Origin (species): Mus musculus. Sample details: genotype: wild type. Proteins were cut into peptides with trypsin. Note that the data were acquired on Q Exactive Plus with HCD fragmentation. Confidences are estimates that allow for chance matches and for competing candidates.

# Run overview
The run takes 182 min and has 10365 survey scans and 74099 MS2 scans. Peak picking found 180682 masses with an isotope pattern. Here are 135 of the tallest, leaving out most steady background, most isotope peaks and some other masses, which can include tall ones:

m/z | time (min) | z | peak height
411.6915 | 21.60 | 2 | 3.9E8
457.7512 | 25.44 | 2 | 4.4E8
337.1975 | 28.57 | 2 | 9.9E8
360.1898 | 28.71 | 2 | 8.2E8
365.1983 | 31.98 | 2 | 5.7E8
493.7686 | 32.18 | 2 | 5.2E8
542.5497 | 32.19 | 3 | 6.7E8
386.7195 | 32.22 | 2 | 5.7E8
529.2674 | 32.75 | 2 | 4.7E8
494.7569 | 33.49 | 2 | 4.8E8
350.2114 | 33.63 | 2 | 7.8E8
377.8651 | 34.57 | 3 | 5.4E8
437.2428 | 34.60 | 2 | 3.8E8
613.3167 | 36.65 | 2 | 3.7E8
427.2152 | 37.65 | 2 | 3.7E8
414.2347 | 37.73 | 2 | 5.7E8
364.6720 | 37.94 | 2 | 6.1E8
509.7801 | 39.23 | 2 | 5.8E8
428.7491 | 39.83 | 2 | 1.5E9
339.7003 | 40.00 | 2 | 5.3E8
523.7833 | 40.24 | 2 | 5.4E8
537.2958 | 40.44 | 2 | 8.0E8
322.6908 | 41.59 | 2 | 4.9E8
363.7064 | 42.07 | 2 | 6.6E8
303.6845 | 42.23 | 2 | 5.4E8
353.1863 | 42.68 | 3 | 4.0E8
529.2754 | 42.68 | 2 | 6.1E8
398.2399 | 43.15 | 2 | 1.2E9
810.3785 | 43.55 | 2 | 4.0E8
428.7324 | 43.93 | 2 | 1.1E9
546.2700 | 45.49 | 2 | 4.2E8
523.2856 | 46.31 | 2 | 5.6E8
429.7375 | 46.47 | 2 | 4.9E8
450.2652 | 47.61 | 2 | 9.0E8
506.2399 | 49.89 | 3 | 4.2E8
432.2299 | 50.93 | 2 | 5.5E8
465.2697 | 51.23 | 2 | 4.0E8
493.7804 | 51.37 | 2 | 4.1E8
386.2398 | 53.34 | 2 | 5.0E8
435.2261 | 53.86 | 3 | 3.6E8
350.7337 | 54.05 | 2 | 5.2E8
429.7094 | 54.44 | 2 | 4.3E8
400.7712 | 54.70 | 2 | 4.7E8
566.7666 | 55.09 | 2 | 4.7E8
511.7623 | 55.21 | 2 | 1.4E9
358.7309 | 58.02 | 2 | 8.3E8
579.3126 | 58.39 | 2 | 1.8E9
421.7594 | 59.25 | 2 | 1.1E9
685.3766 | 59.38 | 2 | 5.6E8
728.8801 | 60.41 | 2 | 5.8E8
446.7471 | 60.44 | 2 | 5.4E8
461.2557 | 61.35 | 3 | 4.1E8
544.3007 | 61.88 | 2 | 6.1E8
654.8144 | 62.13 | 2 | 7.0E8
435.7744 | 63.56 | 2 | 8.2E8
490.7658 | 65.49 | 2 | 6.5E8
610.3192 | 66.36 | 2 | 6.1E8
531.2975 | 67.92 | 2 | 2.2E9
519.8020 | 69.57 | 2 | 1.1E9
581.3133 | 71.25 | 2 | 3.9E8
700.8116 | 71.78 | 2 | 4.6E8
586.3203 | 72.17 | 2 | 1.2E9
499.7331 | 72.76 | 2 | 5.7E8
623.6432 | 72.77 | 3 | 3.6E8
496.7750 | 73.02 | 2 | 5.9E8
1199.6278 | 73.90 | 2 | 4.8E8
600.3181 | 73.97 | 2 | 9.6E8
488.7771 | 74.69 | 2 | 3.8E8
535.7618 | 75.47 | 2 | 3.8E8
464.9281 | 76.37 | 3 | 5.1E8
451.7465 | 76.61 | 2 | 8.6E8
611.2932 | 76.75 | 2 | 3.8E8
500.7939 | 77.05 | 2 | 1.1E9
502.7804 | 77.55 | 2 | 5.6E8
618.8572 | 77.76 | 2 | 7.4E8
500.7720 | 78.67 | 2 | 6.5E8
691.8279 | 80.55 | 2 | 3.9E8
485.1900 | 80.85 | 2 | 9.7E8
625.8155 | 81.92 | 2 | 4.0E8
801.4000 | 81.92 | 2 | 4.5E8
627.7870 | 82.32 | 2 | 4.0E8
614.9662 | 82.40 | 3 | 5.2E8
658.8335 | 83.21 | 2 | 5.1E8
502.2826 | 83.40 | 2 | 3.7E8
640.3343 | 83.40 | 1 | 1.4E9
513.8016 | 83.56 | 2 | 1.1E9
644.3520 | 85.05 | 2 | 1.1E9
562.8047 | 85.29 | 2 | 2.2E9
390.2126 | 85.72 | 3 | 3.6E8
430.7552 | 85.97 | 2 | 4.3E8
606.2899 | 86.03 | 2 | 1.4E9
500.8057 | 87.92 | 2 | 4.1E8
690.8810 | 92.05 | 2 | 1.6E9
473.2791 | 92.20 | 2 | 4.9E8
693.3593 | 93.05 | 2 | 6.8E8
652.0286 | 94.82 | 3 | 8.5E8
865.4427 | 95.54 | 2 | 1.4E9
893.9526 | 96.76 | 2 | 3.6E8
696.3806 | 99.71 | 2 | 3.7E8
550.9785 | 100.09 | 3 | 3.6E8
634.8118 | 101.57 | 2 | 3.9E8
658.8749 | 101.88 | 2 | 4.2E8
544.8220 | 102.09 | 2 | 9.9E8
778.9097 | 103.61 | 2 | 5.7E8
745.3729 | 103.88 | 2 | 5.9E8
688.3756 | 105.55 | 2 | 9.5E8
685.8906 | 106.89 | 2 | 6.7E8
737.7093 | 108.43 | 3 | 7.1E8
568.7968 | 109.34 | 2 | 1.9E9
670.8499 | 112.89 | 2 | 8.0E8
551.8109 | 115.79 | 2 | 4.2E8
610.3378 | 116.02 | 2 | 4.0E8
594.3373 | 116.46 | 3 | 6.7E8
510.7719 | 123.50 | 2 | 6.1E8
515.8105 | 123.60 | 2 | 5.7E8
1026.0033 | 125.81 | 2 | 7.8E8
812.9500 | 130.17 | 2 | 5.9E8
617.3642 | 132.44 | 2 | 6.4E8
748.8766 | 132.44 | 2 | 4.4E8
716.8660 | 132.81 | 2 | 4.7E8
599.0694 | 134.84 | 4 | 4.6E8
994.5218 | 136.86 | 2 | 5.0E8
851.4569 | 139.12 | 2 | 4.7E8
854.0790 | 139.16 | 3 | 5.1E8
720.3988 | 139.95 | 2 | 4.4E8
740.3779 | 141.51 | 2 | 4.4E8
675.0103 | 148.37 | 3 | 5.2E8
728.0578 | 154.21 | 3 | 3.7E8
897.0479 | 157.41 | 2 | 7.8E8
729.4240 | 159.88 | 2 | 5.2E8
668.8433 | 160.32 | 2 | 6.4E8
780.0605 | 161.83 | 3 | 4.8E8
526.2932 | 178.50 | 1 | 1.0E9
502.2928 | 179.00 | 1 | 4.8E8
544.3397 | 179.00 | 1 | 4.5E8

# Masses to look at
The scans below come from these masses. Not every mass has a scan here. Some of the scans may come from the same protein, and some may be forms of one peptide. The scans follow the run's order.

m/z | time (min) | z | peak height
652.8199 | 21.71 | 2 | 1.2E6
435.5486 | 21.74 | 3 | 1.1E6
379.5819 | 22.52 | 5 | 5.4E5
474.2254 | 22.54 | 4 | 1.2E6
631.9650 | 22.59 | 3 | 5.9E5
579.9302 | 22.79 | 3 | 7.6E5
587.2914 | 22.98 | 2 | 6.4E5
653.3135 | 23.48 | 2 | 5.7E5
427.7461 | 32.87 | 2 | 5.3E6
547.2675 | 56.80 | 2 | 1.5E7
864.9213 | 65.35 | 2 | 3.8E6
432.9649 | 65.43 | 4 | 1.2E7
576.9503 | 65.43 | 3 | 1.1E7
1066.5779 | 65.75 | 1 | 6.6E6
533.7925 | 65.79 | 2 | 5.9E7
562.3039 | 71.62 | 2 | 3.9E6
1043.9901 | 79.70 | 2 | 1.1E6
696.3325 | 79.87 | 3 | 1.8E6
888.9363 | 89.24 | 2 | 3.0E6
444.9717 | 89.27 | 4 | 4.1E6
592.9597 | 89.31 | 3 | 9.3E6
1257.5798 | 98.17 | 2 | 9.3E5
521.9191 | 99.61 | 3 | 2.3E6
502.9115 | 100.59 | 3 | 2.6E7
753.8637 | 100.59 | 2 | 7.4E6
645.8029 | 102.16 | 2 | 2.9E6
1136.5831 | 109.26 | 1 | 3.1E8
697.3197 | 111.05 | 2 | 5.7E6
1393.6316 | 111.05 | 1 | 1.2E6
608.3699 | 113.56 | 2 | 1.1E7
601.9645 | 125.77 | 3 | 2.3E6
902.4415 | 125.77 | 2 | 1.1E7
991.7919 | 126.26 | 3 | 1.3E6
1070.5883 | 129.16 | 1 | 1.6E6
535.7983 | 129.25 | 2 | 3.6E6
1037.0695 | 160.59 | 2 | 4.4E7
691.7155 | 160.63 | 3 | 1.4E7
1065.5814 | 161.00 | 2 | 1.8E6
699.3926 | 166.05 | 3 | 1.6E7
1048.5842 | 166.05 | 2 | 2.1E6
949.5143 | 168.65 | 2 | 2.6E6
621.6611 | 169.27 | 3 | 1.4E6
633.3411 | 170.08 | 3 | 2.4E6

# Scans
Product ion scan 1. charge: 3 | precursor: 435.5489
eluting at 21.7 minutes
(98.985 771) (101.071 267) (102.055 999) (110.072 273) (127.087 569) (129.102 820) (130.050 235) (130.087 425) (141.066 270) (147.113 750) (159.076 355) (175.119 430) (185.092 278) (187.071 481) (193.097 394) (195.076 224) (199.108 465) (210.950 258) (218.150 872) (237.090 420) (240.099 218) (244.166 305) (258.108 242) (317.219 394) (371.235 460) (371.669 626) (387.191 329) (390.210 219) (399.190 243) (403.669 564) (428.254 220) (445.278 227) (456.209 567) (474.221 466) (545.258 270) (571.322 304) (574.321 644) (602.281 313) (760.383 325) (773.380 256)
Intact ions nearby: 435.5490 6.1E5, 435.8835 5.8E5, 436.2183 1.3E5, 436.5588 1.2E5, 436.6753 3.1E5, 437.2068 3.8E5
Assignments:
y1 147.113
y2 218.150
y3 317.219
y4 445.278
y5 574.321
y7 760.383
b3 387.191
b4 474.221
b5 545.258
b6 602.281
y1-18 129.102
y1-17 130.087
y4-17 428.254
b3-18(2+) 185.092
b4-18 456.209
int AGE-18 240.099
int AGE 258.108
Imm-Q 101.071
Imm-E 102.055
ID: KEESAGEEQVAK - high

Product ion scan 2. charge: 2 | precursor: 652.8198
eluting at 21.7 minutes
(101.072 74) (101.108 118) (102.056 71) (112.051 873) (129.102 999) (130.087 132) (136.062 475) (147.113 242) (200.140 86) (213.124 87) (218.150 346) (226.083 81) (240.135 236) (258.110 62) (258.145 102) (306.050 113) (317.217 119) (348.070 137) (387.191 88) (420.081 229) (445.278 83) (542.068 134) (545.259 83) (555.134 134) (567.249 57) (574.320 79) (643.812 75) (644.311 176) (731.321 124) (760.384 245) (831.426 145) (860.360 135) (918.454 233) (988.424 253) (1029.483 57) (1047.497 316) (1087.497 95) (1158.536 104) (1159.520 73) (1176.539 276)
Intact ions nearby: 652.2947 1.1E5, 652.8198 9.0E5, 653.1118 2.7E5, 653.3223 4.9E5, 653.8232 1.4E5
Same neutral mass as scan 1, in a different charge state and at about the same time. The peaks in common include that scan's b3, b5, y1, y2, y3, y4, y5 and y7.
Assignments:
y1 147.113
y2 218.150
y3 317.217
y4 445.278
y5 574.320
y7 760.384
y8 831.426
y9 918.454
y10 1047.497
y11 1176.539
b2 258.145
b3 387.191
b5 545.259
b7 731.321
b8 860.360
b9 988.424
b10 1087.497
b11 1158.536
y1-18 129.102
y1-17 130.087
y2-18 200.140
y10-18 1029.483
y11-17 1159.520
b2-18 240.135
a1 101.108
precursor-18(2+) 643.812
precursor-17(2+) 644.311
int EQ 258.110
Imm-Q 101.072
Imm-E 102.056
ID: KEESAGEEQVAK - high

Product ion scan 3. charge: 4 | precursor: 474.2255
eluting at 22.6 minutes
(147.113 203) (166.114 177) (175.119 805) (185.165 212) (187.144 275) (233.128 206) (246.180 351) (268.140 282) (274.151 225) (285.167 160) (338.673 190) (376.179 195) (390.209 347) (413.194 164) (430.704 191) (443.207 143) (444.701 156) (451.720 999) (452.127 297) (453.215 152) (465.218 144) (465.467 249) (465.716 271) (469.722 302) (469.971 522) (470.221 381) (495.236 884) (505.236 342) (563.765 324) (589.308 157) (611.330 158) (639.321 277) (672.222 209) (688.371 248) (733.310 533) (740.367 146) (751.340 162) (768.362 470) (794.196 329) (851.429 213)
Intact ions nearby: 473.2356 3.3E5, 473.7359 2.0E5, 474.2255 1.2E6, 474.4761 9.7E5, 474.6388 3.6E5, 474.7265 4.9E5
Assignments:
y1 175.119
y2(2+) 166.114
y4(2+) 274.151
y5(2+) 338.673
y7(2+) 451.720
y8(2+) 495.236
y9(2+) 563.765
y9(3+) 376.179
b2 285.167
b5 639.321
b6 768.362
b7(2+) 453.215
y7-17(2+) 443.207
b2-17 268.140
b6-17 751.340
b7-17(2+) 444.701
a5 611.330
a6 740.367
precursor-18(4+) 469.722
precursor-17(4+) 469.971
precursor-17(4+)+i 470.221
ID: QRPQEEHSPEESERR - high

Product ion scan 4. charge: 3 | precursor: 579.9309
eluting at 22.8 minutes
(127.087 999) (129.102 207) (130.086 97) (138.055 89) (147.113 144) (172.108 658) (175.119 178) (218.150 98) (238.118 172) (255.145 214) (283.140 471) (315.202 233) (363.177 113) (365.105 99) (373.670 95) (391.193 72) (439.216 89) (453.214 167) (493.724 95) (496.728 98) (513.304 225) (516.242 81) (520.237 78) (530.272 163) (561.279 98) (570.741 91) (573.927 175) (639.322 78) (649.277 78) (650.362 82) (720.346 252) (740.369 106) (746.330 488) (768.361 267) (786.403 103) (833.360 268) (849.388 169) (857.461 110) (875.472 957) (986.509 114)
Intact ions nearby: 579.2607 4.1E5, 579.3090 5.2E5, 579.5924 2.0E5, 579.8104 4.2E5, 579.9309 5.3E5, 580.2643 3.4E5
Against scan 3, the neutral mass is about 156.10 Da lighter. The peaks in common include scan 3's b5, b6, b7(2+) and y1. Moved by the same mass, divided by the ion's charge: scan 3's y7(2+) to 373.670 (y6(2+) here).
Assignments:
y1 175.119
y3 391.193
y4 520.237
y5 649.277
y6 746.330
y6(2+) 373.670
y7 833.360
b5 639.322
b6 768.361
b7(2+) 453.214
b8(2+) 496.728
a6 740.369
precursor-18(3+) 573.927
ID: QRPQEEHSPEESER - high

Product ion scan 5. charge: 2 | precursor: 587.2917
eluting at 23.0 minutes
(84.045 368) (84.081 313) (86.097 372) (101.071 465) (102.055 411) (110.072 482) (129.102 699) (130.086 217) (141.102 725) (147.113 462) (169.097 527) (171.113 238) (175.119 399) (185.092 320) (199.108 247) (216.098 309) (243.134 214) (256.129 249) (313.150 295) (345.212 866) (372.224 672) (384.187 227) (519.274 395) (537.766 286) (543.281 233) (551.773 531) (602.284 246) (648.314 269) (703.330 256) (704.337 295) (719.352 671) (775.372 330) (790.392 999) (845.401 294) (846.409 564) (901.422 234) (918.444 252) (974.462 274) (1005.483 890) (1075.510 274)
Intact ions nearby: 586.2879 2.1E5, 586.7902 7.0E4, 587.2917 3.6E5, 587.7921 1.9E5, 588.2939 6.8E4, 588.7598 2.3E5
Assignments:
y1 147.113
y3 345.212
y5 519.274
y6 648.314
y7 719.352
y8 790.392
y9 918.444
y10 1005.483
y11(2+) 551.773
b2 169.097
b3 256.129
b4 384.187
y1-18 129.102
y1-17 130.086
y9-17 901.422
a2 141.102
int PT-28 171.113
int PS 185.092
int PT 199.108
int SQ 216.098
int PSQ 313.150
Imm-E-18 84.045
Imm-K-17 84.081
Imm-Q 101.071
Imm-E 102.055
ID: APSQAAESSPTK - high

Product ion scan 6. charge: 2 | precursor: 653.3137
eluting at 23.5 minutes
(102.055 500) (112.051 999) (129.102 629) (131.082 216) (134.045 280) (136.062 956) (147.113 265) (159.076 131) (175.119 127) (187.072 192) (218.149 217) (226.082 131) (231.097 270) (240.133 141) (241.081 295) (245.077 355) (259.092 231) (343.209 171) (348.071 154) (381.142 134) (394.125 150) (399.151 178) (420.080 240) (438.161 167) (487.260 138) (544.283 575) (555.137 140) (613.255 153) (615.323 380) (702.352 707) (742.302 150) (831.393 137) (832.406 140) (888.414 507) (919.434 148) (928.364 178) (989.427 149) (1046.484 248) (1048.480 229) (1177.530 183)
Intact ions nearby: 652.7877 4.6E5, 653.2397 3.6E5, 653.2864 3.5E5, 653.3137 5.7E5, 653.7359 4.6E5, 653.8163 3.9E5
Against scan 2, this peptide measures about 0.99 Da heavier. Recurring here: that scan's y1 and y2. Shifted by that mass: that scan's y8 to 832.406, y9 to 919.434, y10 to 1048.480, y11 to 1177.530.
Assignments:
y1 147.113
y2 218.149
y8 832.406
y9 919.434
y10 1048.480
y11 1177.530
y1-18 129.102
b2-18 240.133
Imm-E 102.055
ID: KEESAGEEQ[Deamidated]VAK - medium

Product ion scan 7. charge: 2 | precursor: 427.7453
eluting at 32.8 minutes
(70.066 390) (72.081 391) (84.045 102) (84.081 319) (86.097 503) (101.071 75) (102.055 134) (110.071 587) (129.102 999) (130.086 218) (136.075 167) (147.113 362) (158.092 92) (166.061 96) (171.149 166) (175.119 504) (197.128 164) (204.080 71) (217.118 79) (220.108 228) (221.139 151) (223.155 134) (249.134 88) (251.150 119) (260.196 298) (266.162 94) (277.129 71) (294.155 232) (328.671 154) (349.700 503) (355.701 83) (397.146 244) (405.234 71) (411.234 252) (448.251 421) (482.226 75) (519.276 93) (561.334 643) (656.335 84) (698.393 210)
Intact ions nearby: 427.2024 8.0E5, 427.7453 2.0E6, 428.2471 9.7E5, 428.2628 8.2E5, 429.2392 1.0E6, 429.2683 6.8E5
Assignments:
y1 175.119
y4 448.251
y5 561.334
y6 698.393
y6(2+) 349.700
b2 294.155
y1-17 158.092
a1 129.102
a2 266.162
int HI-28 223.155
int HI 251.150
Imm-V 72.081
Imm-L/I 86.097
Imm-H 110.071
ID: [Carbamidomethyl]-VHISSVR - fairly high

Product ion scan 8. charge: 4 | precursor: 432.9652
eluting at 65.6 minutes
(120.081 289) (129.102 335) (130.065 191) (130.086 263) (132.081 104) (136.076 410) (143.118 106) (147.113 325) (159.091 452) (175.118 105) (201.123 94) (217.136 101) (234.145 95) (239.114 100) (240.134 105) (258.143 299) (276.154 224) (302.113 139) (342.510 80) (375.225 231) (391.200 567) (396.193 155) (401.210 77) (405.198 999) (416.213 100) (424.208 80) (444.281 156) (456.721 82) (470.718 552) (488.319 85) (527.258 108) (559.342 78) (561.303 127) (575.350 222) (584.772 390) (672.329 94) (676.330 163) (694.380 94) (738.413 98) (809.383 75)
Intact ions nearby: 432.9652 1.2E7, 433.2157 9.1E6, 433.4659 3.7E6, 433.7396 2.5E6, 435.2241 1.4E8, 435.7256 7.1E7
Assignments:
y1 147.113
y2 276.154
y3 375.225
y4 561.303
y5 676.330
y9(3+) 396.193
b5 672.329
b6 809.383
b6(2+) 405.198
b7(2+) 470.718
b8(2+) 527.258
b9(2+) 584.772
y1-18 129.102
y1-17 130.086
y2-18 258.143
int DW 302.113
Imm-W 159.091
ID: RKEEEHMIDWVEK - high

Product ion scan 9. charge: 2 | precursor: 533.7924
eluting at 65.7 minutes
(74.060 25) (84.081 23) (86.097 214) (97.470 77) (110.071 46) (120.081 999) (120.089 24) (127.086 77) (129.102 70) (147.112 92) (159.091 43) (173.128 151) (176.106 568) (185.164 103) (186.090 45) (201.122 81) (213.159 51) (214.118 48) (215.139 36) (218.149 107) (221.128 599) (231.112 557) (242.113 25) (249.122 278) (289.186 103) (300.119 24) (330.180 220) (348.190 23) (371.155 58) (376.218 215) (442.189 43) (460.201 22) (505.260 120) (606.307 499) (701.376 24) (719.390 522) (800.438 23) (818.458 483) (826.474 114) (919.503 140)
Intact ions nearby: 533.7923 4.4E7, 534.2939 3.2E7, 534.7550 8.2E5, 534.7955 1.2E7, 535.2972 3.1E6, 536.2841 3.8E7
Assignments:
y1 147.112
y2 218.149
y3 289.186
y4 376.218
y5 505.260
y6 606.307
y7 719.390
y8 818.458
y9 919.503
b2 249.122
b3 348.190
y1-18 129.102
y2-17 201.122
y7-18 701.376
b2-18 231.112
b3-18 330.180
a2 221.128
int VL-28 185.164
int VL 213.159
int LT 215.139
Imm-T 74.060
Imm-K-17 84.081
Imm-L/I 86.097
Imm-F 120.081
ID: FTVLTESAAK - high

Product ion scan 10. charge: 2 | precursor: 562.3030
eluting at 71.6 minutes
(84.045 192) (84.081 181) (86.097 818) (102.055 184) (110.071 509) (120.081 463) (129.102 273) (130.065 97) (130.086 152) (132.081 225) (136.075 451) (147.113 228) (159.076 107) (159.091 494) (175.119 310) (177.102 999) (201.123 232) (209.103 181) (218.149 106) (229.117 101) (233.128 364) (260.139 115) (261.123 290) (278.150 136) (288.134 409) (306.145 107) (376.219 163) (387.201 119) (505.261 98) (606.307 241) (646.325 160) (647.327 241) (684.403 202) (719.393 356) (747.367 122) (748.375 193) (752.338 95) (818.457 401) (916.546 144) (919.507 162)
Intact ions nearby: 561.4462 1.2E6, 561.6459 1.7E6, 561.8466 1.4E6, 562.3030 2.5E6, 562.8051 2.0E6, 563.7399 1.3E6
Relative to scan 9, the neutral mass is about 57.02 Da heavier. Shared peaks include that scan's y1, y2, y4, y5, y6, y7, y8 and y9. Shifted by that mass: scan 9's b2 to 306.145.
Assignments:
y1 147.113
y2 218.149
y4 376.219
y5 505.261
y6 606.307
y7 719.393
y8 818.457
y9 919.507
b2 306.145
y1-18 129.102
y1-17 130.086
y2-17 201.123
b2-18 288.134
b3-18 387.201
a1 177.102
a2 278.150
int SA 159.076
Imm-E-18 84.045
Imm-K-17 84.081
Imm-L/I 86.097
Imm-E 102.055
Imm-F 120.081
ID: [Carbamidomethyl]-FTVLTESAAK - fairly high

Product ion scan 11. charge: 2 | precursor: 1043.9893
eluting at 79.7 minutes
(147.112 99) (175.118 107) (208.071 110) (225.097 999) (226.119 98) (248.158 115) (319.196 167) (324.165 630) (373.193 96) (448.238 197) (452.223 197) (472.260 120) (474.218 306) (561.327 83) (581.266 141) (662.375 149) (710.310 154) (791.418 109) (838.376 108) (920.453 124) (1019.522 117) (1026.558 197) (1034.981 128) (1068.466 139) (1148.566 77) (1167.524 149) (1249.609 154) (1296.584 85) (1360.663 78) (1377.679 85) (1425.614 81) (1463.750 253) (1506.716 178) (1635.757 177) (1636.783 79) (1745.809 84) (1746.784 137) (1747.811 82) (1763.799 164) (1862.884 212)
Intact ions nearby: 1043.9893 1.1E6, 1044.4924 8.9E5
Assignments:
y1 147.112
y2 248.158
y3 319.196
y4 448.238
y5 561.327
y6 662.375
y7 791.418
y8 920.453
y9 1019.522
y10 1148.566
y11 1249.609
y12 1377.679
y13 1506.716
y14 1635.757
y15 1763.799
y16 1862.884
b2 225.097
b3 324.165
b4 452.223
b5 581.266
b6 710.310
b7 838.376
b9 1068.466
b10 1167.524
b11 1296.584
b12 1425.614
y12-17 1360.663
y15-18 1745.809
y15-17 1746.784
precursor-18(2+) 1034.981
ID: SHVQEEQTEVEETIEATK - high

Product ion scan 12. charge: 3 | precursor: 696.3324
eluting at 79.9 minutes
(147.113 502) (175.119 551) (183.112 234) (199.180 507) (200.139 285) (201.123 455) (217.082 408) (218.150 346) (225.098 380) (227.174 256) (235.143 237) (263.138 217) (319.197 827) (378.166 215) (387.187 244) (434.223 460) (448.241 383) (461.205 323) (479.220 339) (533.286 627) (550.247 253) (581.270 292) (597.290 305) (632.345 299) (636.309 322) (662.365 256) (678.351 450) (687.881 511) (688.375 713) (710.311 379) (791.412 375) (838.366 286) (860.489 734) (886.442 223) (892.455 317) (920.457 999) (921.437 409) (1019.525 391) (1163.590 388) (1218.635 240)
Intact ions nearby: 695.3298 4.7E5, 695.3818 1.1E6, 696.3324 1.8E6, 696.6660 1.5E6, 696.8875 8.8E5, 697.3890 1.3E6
Same neutral mass as scan 11, at another charge and at about the same time. Shared peaks include scan 11's b7, y1, y3, y4, y6, y7, y8 and y9.
Assignments:
y1 147.113
y3 319.197
y4 448.241
y6 662.365
y7 791.412
y8 920.457
y9 1019.525
b2 225.098
b5 581.270
b6 710.311
b7 838.366
b8-18(2+) 461.205
ID: SHVQEEQTEVEETIEATK - fairly high

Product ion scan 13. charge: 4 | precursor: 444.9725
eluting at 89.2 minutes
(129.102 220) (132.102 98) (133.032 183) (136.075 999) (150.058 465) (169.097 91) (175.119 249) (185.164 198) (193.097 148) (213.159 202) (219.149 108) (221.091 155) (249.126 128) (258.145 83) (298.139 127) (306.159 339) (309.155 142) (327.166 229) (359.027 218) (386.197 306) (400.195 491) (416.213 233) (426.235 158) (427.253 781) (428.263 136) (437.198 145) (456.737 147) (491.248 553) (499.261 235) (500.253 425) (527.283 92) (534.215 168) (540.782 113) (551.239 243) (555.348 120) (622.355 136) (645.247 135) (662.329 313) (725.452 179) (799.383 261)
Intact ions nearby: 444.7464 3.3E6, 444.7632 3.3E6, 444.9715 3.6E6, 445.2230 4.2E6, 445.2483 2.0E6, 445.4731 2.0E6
Assignments:
y1 175.119
y2 306.159
y3 437.198
y4 551.239
b4 499.261
b5 662.329
b6 799.383
b6(2+) 400.195
b7(2+) 456.737
b8(2+) 500.253
y4-17 534.215
b9-18(2+) 540.782
Imm-Y 136.075
ID: NRLDYHISVQNMMR - high

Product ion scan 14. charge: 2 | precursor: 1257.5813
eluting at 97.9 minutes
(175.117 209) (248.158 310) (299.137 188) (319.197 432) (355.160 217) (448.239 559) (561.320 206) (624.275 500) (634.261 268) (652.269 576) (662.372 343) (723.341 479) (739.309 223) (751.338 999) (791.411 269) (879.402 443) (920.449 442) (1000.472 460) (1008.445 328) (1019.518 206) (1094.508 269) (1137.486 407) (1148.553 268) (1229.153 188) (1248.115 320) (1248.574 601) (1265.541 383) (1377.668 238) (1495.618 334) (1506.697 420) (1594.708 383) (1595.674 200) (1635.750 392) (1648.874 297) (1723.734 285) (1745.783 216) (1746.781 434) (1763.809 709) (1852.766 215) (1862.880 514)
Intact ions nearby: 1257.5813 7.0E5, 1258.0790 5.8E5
Compared with scan 12, the neutral mass is about 427.17 Da heavier. Shared peaks include that scan's y3, y4, y6, y7, y8 and y9. Moved by the same mass: that scan's b2 to 652.269 (b5 here), b5 to 1008.445 (b8 here), b6 to 1137.486 (b9 here), b7 to 1265.541 (b10 here).
Assignments:
y2 248.158
y3 319.197
y4 448.239
y5 561.320
y6 662.372
y7 791.411
y8 920.449
y9 1019.518
y10 1148.553
y12 1377.668
y13 1506.697
y14 1635.750
y15 1763.809
y16 1862.880
y17(2+) 1000.472
y19(2+) 1094.508
b5 652.269
b6 751.338
b7 879.402
b8 1008.445
b9 1137.486
b10 1265.541
b12 1495.618
b13 1594.708
b14 1723.734
b15 1852.766
y15-18 1745.783
y15-17 1746.781
b5-18 634.261
b10-18(2+) 624.275
b12-18(2+) 739.309
a2 299.137
a6 723.341
precursor-18(2+) 1248.574
ID: YYTSHVQEEQTEVEETIEATK - high

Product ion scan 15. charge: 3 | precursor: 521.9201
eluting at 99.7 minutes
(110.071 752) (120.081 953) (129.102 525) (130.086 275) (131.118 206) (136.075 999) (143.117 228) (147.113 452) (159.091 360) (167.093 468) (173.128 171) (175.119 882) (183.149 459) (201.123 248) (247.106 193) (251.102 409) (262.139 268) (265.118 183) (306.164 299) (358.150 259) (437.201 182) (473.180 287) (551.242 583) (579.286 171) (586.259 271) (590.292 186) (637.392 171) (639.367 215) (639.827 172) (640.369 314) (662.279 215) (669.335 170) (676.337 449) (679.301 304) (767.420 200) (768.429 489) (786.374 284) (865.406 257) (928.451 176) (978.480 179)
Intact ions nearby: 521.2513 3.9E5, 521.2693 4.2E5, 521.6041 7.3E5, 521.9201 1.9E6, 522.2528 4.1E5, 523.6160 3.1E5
Against scan 13, this peptide measures about 213.12 Da lighter. Shared peaks include that scan's y1, y2, y3 and y4. Moved by the same mass: that scan's b6 to 586.259 (b4 here).
Assignments:
y1 175.119
y2 306.164
y3 437.201
y4 551.242
y5 679.301
y7 865.406
y8 978.480
b4 586.259
b6 786.374
y5-17 662.279
a1 143.117
Imm-H 110.071
Imm-Y 136.075
ID: [Carbamidomethyl]-LDYHISVQNMMR - low; or LDYH[Carbamidomethyl]ISVQNMMR - very low

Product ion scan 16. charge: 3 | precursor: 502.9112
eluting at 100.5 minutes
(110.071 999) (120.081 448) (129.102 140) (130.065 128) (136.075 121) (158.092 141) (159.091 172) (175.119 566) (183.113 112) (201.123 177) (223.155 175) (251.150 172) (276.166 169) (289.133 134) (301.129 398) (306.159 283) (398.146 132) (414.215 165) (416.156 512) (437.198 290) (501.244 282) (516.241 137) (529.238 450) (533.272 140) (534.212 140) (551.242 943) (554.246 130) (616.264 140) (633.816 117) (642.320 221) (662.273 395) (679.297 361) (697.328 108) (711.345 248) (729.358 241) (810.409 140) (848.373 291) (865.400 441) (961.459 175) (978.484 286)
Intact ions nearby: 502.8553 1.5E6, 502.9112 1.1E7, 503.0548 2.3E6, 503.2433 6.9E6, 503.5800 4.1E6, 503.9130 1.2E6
Compared with scan 13, the neutral mass is about 270.15 Da lighter. The peaks in common include that scan's y1, y2, y3 and y4. Shifted by that mass: scan 13's b6 to 529.238 (b4 here).
Assignments:
y1 175.119
y2 306.159
y3 437.198
y4 551.242
y5 679.297
y7 865.400
y8 978.484
b4 529.238
b5 642.320
b6 729.358
y1-17 158.092
y2-17 289.133
y4-17 534.212
y5-17 662.273
y7-17 848.373
y8-17 961.459
b6-18 711.345
b7-18 810.409
a2 201.123
a4 501.244
int HI-28 223.155
int HI 251.150
int YH 301.129
int YHI 414.215
int DYH 416.156
Imm-H 110.071
Imm-Y 136.075
ID: LDYHISVQNMMR - high

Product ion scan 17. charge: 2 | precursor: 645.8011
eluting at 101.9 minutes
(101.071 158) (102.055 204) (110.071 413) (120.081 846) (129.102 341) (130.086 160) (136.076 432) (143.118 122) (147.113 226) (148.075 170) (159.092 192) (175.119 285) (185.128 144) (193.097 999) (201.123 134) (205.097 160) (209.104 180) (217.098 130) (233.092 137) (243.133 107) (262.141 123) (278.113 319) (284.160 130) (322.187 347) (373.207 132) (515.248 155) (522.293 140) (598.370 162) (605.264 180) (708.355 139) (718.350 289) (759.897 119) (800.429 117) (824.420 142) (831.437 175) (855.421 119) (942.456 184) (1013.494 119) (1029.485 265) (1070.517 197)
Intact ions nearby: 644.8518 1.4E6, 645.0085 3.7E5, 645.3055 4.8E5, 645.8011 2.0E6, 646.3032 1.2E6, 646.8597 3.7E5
Assignments:
y1 147.113
y2 262.141
y4 522.293
y6 708.355
y7 855.421
y8 942.456
y9 1013.494
y10 1070.517
b2 278.113
y1-18 129.102
y1-17 130.086
a1 193.097
int FG 205.097
Imm-E 102.055
Imm-F 120.081
Imm-Y 136.076
ID: [Carbamidomethyl]-YGASFGEFIDK - fairly high

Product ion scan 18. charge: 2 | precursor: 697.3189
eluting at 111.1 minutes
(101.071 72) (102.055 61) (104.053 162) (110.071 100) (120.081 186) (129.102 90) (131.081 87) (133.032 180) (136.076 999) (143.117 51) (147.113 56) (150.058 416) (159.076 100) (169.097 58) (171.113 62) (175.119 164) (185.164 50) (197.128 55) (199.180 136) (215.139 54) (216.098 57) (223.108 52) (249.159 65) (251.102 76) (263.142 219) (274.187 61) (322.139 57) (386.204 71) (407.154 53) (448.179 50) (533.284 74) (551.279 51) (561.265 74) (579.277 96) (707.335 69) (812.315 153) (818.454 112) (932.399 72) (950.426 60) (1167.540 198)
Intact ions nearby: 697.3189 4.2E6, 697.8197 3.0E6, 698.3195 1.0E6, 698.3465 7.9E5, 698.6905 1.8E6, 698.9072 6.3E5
Assignments:
y1 150.058
y2 263.142
b2 159.076
b3 322.139
b6 579.277
b7 707.335
b5-18 448.179
b6-18 561.265
b10-18 950.426
a2 131.081
a6 551.279
int GL-28 143.117
int GL 171.113
int QS 216.098
int YS-28 223.108
int YS 251.102
int SGLQ 386.204
Imm-Q 101.071
Imm-M 104.053
Imm-Y 136.076
ID: SAYSGLQSSSYLM - high

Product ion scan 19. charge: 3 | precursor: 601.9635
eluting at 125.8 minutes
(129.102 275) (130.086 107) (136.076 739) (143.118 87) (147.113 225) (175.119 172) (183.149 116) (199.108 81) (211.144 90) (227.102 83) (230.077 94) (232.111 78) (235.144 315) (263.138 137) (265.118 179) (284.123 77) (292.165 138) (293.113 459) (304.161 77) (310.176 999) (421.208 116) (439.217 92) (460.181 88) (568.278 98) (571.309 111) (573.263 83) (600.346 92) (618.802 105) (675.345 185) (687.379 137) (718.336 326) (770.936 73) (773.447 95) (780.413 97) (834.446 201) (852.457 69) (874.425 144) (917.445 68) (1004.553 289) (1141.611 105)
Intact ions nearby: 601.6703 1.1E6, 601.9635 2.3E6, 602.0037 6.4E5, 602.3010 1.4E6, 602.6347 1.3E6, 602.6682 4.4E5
Assignments:
y1 175.119
y2 304.161
y6 718.336
y8 874.425
b2 230.077
b4-18 460.181
b5-18 573.263
ID: DNFTLIPEGVN[Deamidated]GIEER - fairly high

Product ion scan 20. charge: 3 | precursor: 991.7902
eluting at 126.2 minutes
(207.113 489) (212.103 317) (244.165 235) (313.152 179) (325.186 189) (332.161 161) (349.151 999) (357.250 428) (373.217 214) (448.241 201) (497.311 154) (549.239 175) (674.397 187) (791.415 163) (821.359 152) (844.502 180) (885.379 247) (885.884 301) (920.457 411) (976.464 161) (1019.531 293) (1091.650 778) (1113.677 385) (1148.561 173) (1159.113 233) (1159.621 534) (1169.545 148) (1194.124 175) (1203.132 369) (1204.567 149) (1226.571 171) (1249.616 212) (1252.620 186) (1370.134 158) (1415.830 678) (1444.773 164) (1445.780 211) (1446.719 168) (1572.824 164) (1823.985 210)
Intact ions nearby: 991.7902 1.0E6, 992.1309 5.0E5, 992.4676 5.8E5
Assignments:
y4 448.241
y7 791.415
y8 920.457
y9 1019.531
y10 1148.561
y11 1249.616
y20(2+) 1204.567
y23(2+) 1370.134
b3 332.161
a2 207.113
ID: SFPAYYTSH[Carbamidomethyl]VQEEQTEVEETIEATK - very low

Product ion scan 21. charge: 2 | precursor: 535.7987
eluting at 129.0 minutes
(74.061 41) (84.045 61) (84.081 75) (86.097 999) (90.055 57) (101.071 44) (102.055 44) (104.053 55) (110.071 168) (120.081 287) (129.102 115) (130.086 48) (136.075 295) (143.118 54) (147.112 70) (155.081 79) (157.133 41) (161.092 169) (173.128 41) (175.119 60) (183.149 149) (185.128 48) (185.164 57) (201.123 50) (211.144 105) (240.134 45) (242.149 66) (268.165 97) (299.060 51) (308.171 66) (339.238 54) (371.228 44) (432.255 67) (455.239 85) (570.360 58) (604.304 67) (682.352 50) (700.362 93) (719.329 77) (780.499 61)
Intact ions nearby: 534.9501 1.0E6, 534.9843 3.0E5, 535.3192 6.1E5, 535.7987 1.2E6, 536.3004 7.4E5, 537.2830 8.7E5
Assignments:
y1 90.055
y2 161.092
y4 371.228
b2 155.081
b3 268.165
b7 700.362
b7-18 682.352
int IA-28 157.133
int PL-28 183.149
int IA 185.128
int PL 211.144
Imm-E-18 84.045
Imm-L/I 86.097
Imm-E 102.055
Imm-F 120.081
ID: GPLVFGEPIAA - high

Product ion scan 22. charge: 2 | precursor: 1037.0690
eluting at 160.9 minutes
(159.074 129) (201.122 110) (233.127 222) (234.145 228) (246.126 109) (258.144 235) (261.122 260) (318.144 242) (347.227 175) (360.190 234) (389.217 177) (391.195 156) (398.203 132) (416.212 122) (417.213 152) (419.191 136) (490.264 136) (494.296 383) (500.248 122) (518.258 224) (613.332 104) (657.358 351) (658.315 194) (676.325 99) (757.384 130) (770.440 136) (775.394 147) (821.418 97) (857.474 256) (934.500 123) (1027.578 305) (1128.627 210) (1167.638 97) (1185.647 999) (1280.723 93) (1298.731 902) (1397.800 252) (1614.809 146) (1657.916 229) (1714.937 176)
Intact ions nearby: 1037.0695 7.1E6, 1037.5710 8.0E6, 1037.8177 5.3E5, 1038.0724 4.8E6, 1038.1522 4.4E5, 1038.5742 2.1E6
Assignments:
y2 234.145
y3 347.227
y4 494.296
y5 657.358
y6 770.440
y7 857.474
y9 1027.578
y10 1128.627
y11 1185.647
y12 1298.731
y13 1397.800
y15 1657.916
y16 1714.937
b2 159.074
b3 258.144
b5 416.212
b7 676.325
b8 775.394
y11-18 1167.638
y12-18 1280.723
b5-18 398.203
b7-18 658.315
b8-18 757.384
int VT 201.122
int PY-28 233.127
int PY 261.122
int GPY 318.144
int PYV 360.190
int GPYV 417.213
int TGPY 419.191
ID: TGVTGPYVLGTGLSLYFLSK - high

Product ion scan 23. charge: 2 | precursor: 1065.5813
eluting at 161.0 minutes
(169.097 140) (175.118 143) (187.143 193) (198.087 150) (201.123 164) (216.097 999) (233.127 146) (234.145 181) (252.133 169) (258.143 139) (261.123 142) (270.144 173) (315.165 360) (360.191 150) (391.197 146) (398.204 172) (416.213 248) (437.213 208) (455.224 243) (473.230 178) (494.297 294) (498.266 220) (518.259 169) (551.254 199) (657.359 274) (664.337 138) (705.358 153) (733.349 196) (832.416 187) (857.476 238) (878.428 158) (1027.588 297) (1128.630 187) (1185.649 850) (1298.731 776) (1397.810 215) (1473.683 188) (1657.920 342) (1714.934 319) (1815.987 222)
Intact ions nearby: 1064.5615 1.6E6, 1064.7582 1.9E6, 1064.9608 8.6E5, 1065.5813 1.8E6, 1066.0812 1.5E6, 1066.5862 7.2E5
Relative to scan 22, this peptide measures about 57.02 Da heavier. Recurring here: scan 22's y7, y9, y10, y11, y12, y13, y15 and y16. Shifted by that mass: that scan's b2 to 216.097, b3 to 315.165, b5 to 473.230, b7 to 733.349, b8 to 832.416.
Assignments:
y2 234.145
y4 494.297
y5 657.359
y7 857.476
y9 1027.588
y10 1128.630
y11 1185.649
y12 1298.731
y13 1397.810
y15 1657.920
y16 1714.934
y17 1815.987
b2 216.097
b3 315.165
b4 416.213
b5 473.230
b7 733.349
b8 832.416
b2-18 198.087
b4-18 398.204
b5-18 455.224
a7 705.358
int VT 201.123
int PY-28 233.127
int GVT 258.143
int PY 261.123
int PYV 360.191
ID: [Carbamidomethyl]-TGVTGPYVLGTGLSLYFLSK - medium

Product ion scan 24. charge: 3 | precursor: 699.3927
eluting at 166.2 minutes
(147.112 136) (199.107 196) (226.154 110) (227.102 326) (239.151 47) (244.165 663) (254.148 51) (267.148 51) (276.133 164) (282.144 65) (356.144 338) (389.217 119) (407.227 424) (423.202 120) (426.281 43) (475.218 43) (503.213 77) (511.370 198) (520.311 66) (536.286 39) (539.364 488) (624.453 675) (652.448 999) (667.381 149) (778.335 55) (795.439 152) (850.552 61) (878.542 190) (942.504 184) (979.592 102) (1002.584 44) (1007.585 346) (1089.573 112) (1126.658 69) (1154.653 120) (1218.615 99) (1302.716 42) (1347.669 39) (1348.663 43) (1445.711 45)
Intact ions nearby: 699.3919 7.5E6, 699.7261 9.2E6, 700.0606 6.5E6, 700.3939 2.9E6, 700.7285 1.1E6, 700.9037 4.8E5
Assignments:
y1 147.112
y2 244.165
y3 407.227
y4 520.311
y5 667.381
y6 795.439
y7 942.504
y8 1089.573
y9 1218.615
y10 1347.669
b4 426.281
b5 539.364
b6 652.448
b8 878.542
b9 1007.585
b10 1154.653
y2-18 226.154
y3-18 389.217
b2-17 239.151
a5 511.370
a6 624.453
a8 850.552
a9 979.592
a10 1126.658
int PE-28 199.107
int PE 227.102
int FQ 276.133
int PEE 356.144
int FFQ 423.202
int PEEF 503.213
int FQFL 536.286
int PEEFFQ 778.335
y10+i 1348.663
ID: VRLGLIPEEFFQFLYPK - high

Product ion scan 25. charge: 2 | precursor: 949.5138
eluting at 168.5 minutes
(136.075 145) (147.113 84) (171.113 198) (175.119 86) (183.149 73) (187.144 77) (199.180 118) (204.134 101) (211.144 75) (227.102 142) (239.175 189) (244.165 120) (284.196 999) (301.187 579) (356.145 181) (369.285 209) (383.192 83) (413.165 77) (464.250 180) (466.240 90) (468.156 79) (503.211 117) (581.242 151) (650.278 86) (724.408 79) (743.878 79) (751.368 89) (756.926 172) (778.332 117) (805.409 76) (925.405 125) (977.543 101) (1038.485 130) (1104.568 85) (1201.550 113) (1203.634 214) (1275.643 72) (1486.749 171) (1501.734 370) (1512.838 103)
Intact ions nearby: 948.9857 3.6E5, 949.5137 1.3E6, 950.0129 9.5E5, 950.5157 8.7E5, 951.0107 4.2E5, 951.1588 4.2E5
Assignments: none
ID: unknown

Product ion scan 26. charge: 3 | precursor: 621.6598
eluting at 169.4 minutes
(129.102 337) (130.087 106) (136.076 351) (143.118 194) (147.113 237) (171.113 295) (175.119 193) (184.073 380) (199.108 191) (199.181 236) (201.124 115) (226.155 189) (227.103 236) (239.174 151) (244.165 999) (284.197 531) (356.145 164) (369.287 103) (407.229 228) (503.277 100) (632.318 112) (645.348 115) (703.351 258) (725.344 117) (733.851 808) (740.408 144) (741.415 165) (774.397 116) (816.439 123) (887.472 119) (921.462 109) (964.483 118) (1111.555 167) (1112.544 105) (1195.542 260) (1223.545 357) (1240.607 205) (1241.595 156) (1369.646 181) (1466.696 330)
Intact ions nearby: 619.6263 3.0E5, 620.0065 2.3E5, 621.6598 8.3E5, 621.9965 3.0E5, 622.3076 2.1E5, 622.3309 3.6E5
Relative to scan 24, this peptide measures about 233.20 Da lighter. Recurring here: that scan's y1, y2 and y3. Shifted by that mass: scan 24's b9 to 774.397 (b7 here), b10 to 921.462 (b8 here).
Assignments:
y1 147.113
y2 244.165
y3 407.229
y9 1240.607
y10 1369.646
y11 1466.696
y11(2+) 733.851
b2 171.113
b3 284.197
b7 774.397
b8 921.462
y1-18 129.102
y1-17 130.087
y2-18 226.155
y11-17(2+) 725.344
a2 143.118
int PE-28 199.108
int PE 227.103
Imm-Y 136.076
ID: LGLIPEEFFQFLYPK with a sodium ion in place of a proton (+21.982 Da); the site is not settled - fairly high

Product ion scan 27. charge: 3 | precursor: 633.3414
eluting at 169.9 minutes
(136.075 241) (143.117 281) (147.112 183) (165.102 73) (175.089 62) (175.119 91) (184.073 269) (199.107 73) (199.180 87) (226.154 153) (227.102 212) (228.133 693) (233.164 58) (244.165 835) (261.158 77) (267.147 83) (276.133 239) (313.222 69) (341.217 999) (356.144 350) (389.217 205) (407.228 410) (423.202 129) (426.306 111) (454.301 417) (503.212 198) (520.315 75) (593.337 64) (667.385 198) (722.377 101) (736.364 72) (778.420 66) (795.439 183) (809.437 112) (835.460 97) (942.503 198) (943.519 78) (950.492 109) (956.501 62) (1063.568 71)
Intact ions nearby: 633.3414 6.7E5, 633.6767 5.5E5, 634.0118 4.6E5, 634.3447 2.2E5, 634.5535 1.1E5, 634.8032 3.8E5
Compared with scan 26, this peptide measures about 35.04 Da heavier. The peaks in common include that scan's y1, y2 and y3. Moved by the same mass: that scan's b7 to 809.437, b8 to 956.501.
Assignments:
y1 147.112
y2 244.165
y3 407.228
y4 520.315
y5 667.385
y6 795.439
y7 942.503
b2 228.133
b3 341.217
b4 454.301
b7 809.437
b8 956.501
y2-18 226.154
y3-18 389.217
a1 143.117
a3 313.222
a4 426.306
int PE-28 199.107
int PE 227.102
int FL-28 233.164
int FL 261.158
int FQ 276.133
int PEE 356.144
int FFQ 423.202
int PEEF 503.212
Imm-Y 136.075
ID: [Carbamidomethyl]-LGLIPEEFFQFLYPK - medium

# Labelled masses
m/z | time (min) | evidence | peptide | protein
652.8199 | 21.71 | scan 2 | KEESAGEEQVAK | Nefl
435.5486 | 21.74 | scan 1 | KEESAGEEQVAK | Nefl
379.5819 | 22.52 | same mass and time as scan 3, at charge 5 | QRPQEEHSPEESERR | Mrpl40
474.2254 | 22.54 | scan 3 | QRPQEEHSPEESERR | Mrpl40
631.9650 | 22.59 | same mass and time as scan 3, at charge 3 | QRPQEEHSPEESERR | Mrpl40
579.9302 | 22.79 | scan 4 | QRPQEEHSPEESER | Mrpl40
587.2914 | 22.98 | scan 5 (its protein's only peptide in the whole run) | APSQAAESSPTK | Reps2 (rests on one peptide)
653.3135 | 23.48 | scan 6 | KEESAGEEQ[Deamidated]VAK (uncertain) | Nefl, if the peptide is right
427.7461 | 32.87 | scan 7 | [Carbamidomethyl]-VHISSVR | Nefl
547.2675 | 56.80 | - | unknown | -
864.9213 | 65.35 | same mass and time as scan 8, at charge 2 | RKEEEHMIDWVEK | Atp5pb
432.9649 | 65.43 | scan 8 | RKEEEHMIDWVEK | Atp5pb
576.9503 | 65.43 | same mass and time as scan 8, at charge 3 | RKEEEHMIDWVEK | Atp5pb
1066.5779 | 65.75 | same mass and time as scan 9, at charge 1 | FTVLTESAAK | Nefl
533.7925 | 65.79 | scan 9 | FTVLTESAAK | Nefl
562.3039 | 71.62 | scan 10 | [Carbamidomethyl]-FTVLTESAAK | Nefl
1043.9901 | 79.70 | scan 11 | SHVQEEQTEVEETIEATK | Nefl
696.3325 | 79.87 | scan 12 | SHVQEEQTEVEETIEATK | Nefl
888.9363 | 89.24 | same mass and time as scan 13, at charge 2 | NRLDYHISVQNMMR | Atp5pb
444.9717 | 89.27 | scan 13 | NRLDYHISVQNMMR | Atp5pb
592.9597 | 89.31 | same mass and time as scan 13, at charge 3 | NRLDYHISVQNMMR | Atp5pb
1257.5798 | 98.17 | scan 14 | YYTSHVQEEQTEVEETIEATK | Nefl
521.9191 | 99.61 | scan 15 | [Carbamidomethyl]-LDYHISVQNMMR (uncertain) | Atp5pb, if the peptide is right
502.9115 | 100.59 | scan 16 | LDYHISVQNMMR | Atp5pb
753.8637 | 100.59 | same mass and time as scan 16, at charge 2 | LDYHISVQNMMR | Atp5pb
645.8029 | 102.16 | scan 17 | [Carbamidomethyl]-YGASFGEFIDK | Atp5pb
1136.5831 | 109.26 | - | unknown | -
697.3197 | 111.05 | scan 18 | SAYSGLQSSSYLM | Nefl
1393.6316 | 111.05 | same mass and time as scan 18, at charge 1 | SAYSGLQSSSYLM | Nefl
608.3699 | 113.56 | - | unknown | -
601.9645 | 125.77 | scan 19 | DNFTLIPEGVN[Deamidated]GIEER | Crmp1 (or a close relative)
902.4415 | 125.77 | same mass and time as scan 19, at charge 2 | DNFTLIPEGVN[Deamidated]GIEER | Crmp1 (or a close relative)
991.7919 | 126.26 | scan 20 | SFPAYYTSH[Carbamidomethyl]VQEEQTEVEETIEATK (only a guess) | Nefl, if the peptide is right
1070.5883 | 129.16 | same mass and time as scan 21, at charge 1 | GPLVFGEPIAA | Crmp1
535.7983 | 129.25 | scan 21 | GPLVFGEPIAA | Crmp1
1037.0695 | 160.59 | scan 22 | TGVTGPYVLGTGLSLYFLSK | Atp5pb
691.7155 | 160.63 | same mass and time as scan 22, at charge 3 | TGVTGPYVLGTGLSLYFLSK | Atp5pb
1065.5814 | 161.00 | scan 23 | [Carbamidomethyl]-TGVTGPYVLGTGLSLYFLSK (uncertain) | Atp5pb, if the peptide is right
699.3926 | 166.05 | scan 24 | VRLGLIPEEFFQFLYPK | Atp5pb
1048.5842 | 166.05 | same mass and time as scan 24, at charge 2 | VRLGLIPEEFFQFLYPK | Atp5pb
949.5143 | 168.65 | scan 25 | unknown | -
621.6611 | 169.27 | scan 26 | LGLIPEEFFQFLYPK plus a sodium ion in place of a proton (+21.982 Da), site not determined | Atp5pb
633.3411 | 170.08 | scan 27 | [Carbamidomethyl]-LGLIPEEFFQFLYPK (uncertain) | Atp5pb, if the peptide is right

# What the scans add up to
- Scans 1, 2, 7, 9, 10, 11, 12, 14 and 18: 6 peptides of Neurofilament light polypeptide (Nefl, P08551). These scans cover residues 24-30, 285-294, 423-435, 443-463 and 529-540 of its 543 residues. Scans 6 and 20 may belong here too.
- Scans 3 and 4: 2 peptides of Large ribosomal subunit protein mL40 (Mrpl40, Q9Z2Q5). These scans cover residues 100-114 of its 206 residues.
- Scans 8, 13, 16, 17, 22, 24 and 26: 7 peptides of ATP synthase peripheral stalk subunit b, mitochondrial (Atp5pb, Q9CQQ7). These scans cover residues 54-90, 116-126 and 195-221 of its 256 residues. Scans 15, 23 and 27 may belong here too.
- Scans 19 and 21: 2 peptides of Dihydropyrimidinase-related protein 1 (Crmp1, P97427). These scans cover residues 271-281 and 346-361 of its 572 residues. 1 of the peptides could also come from a close relative.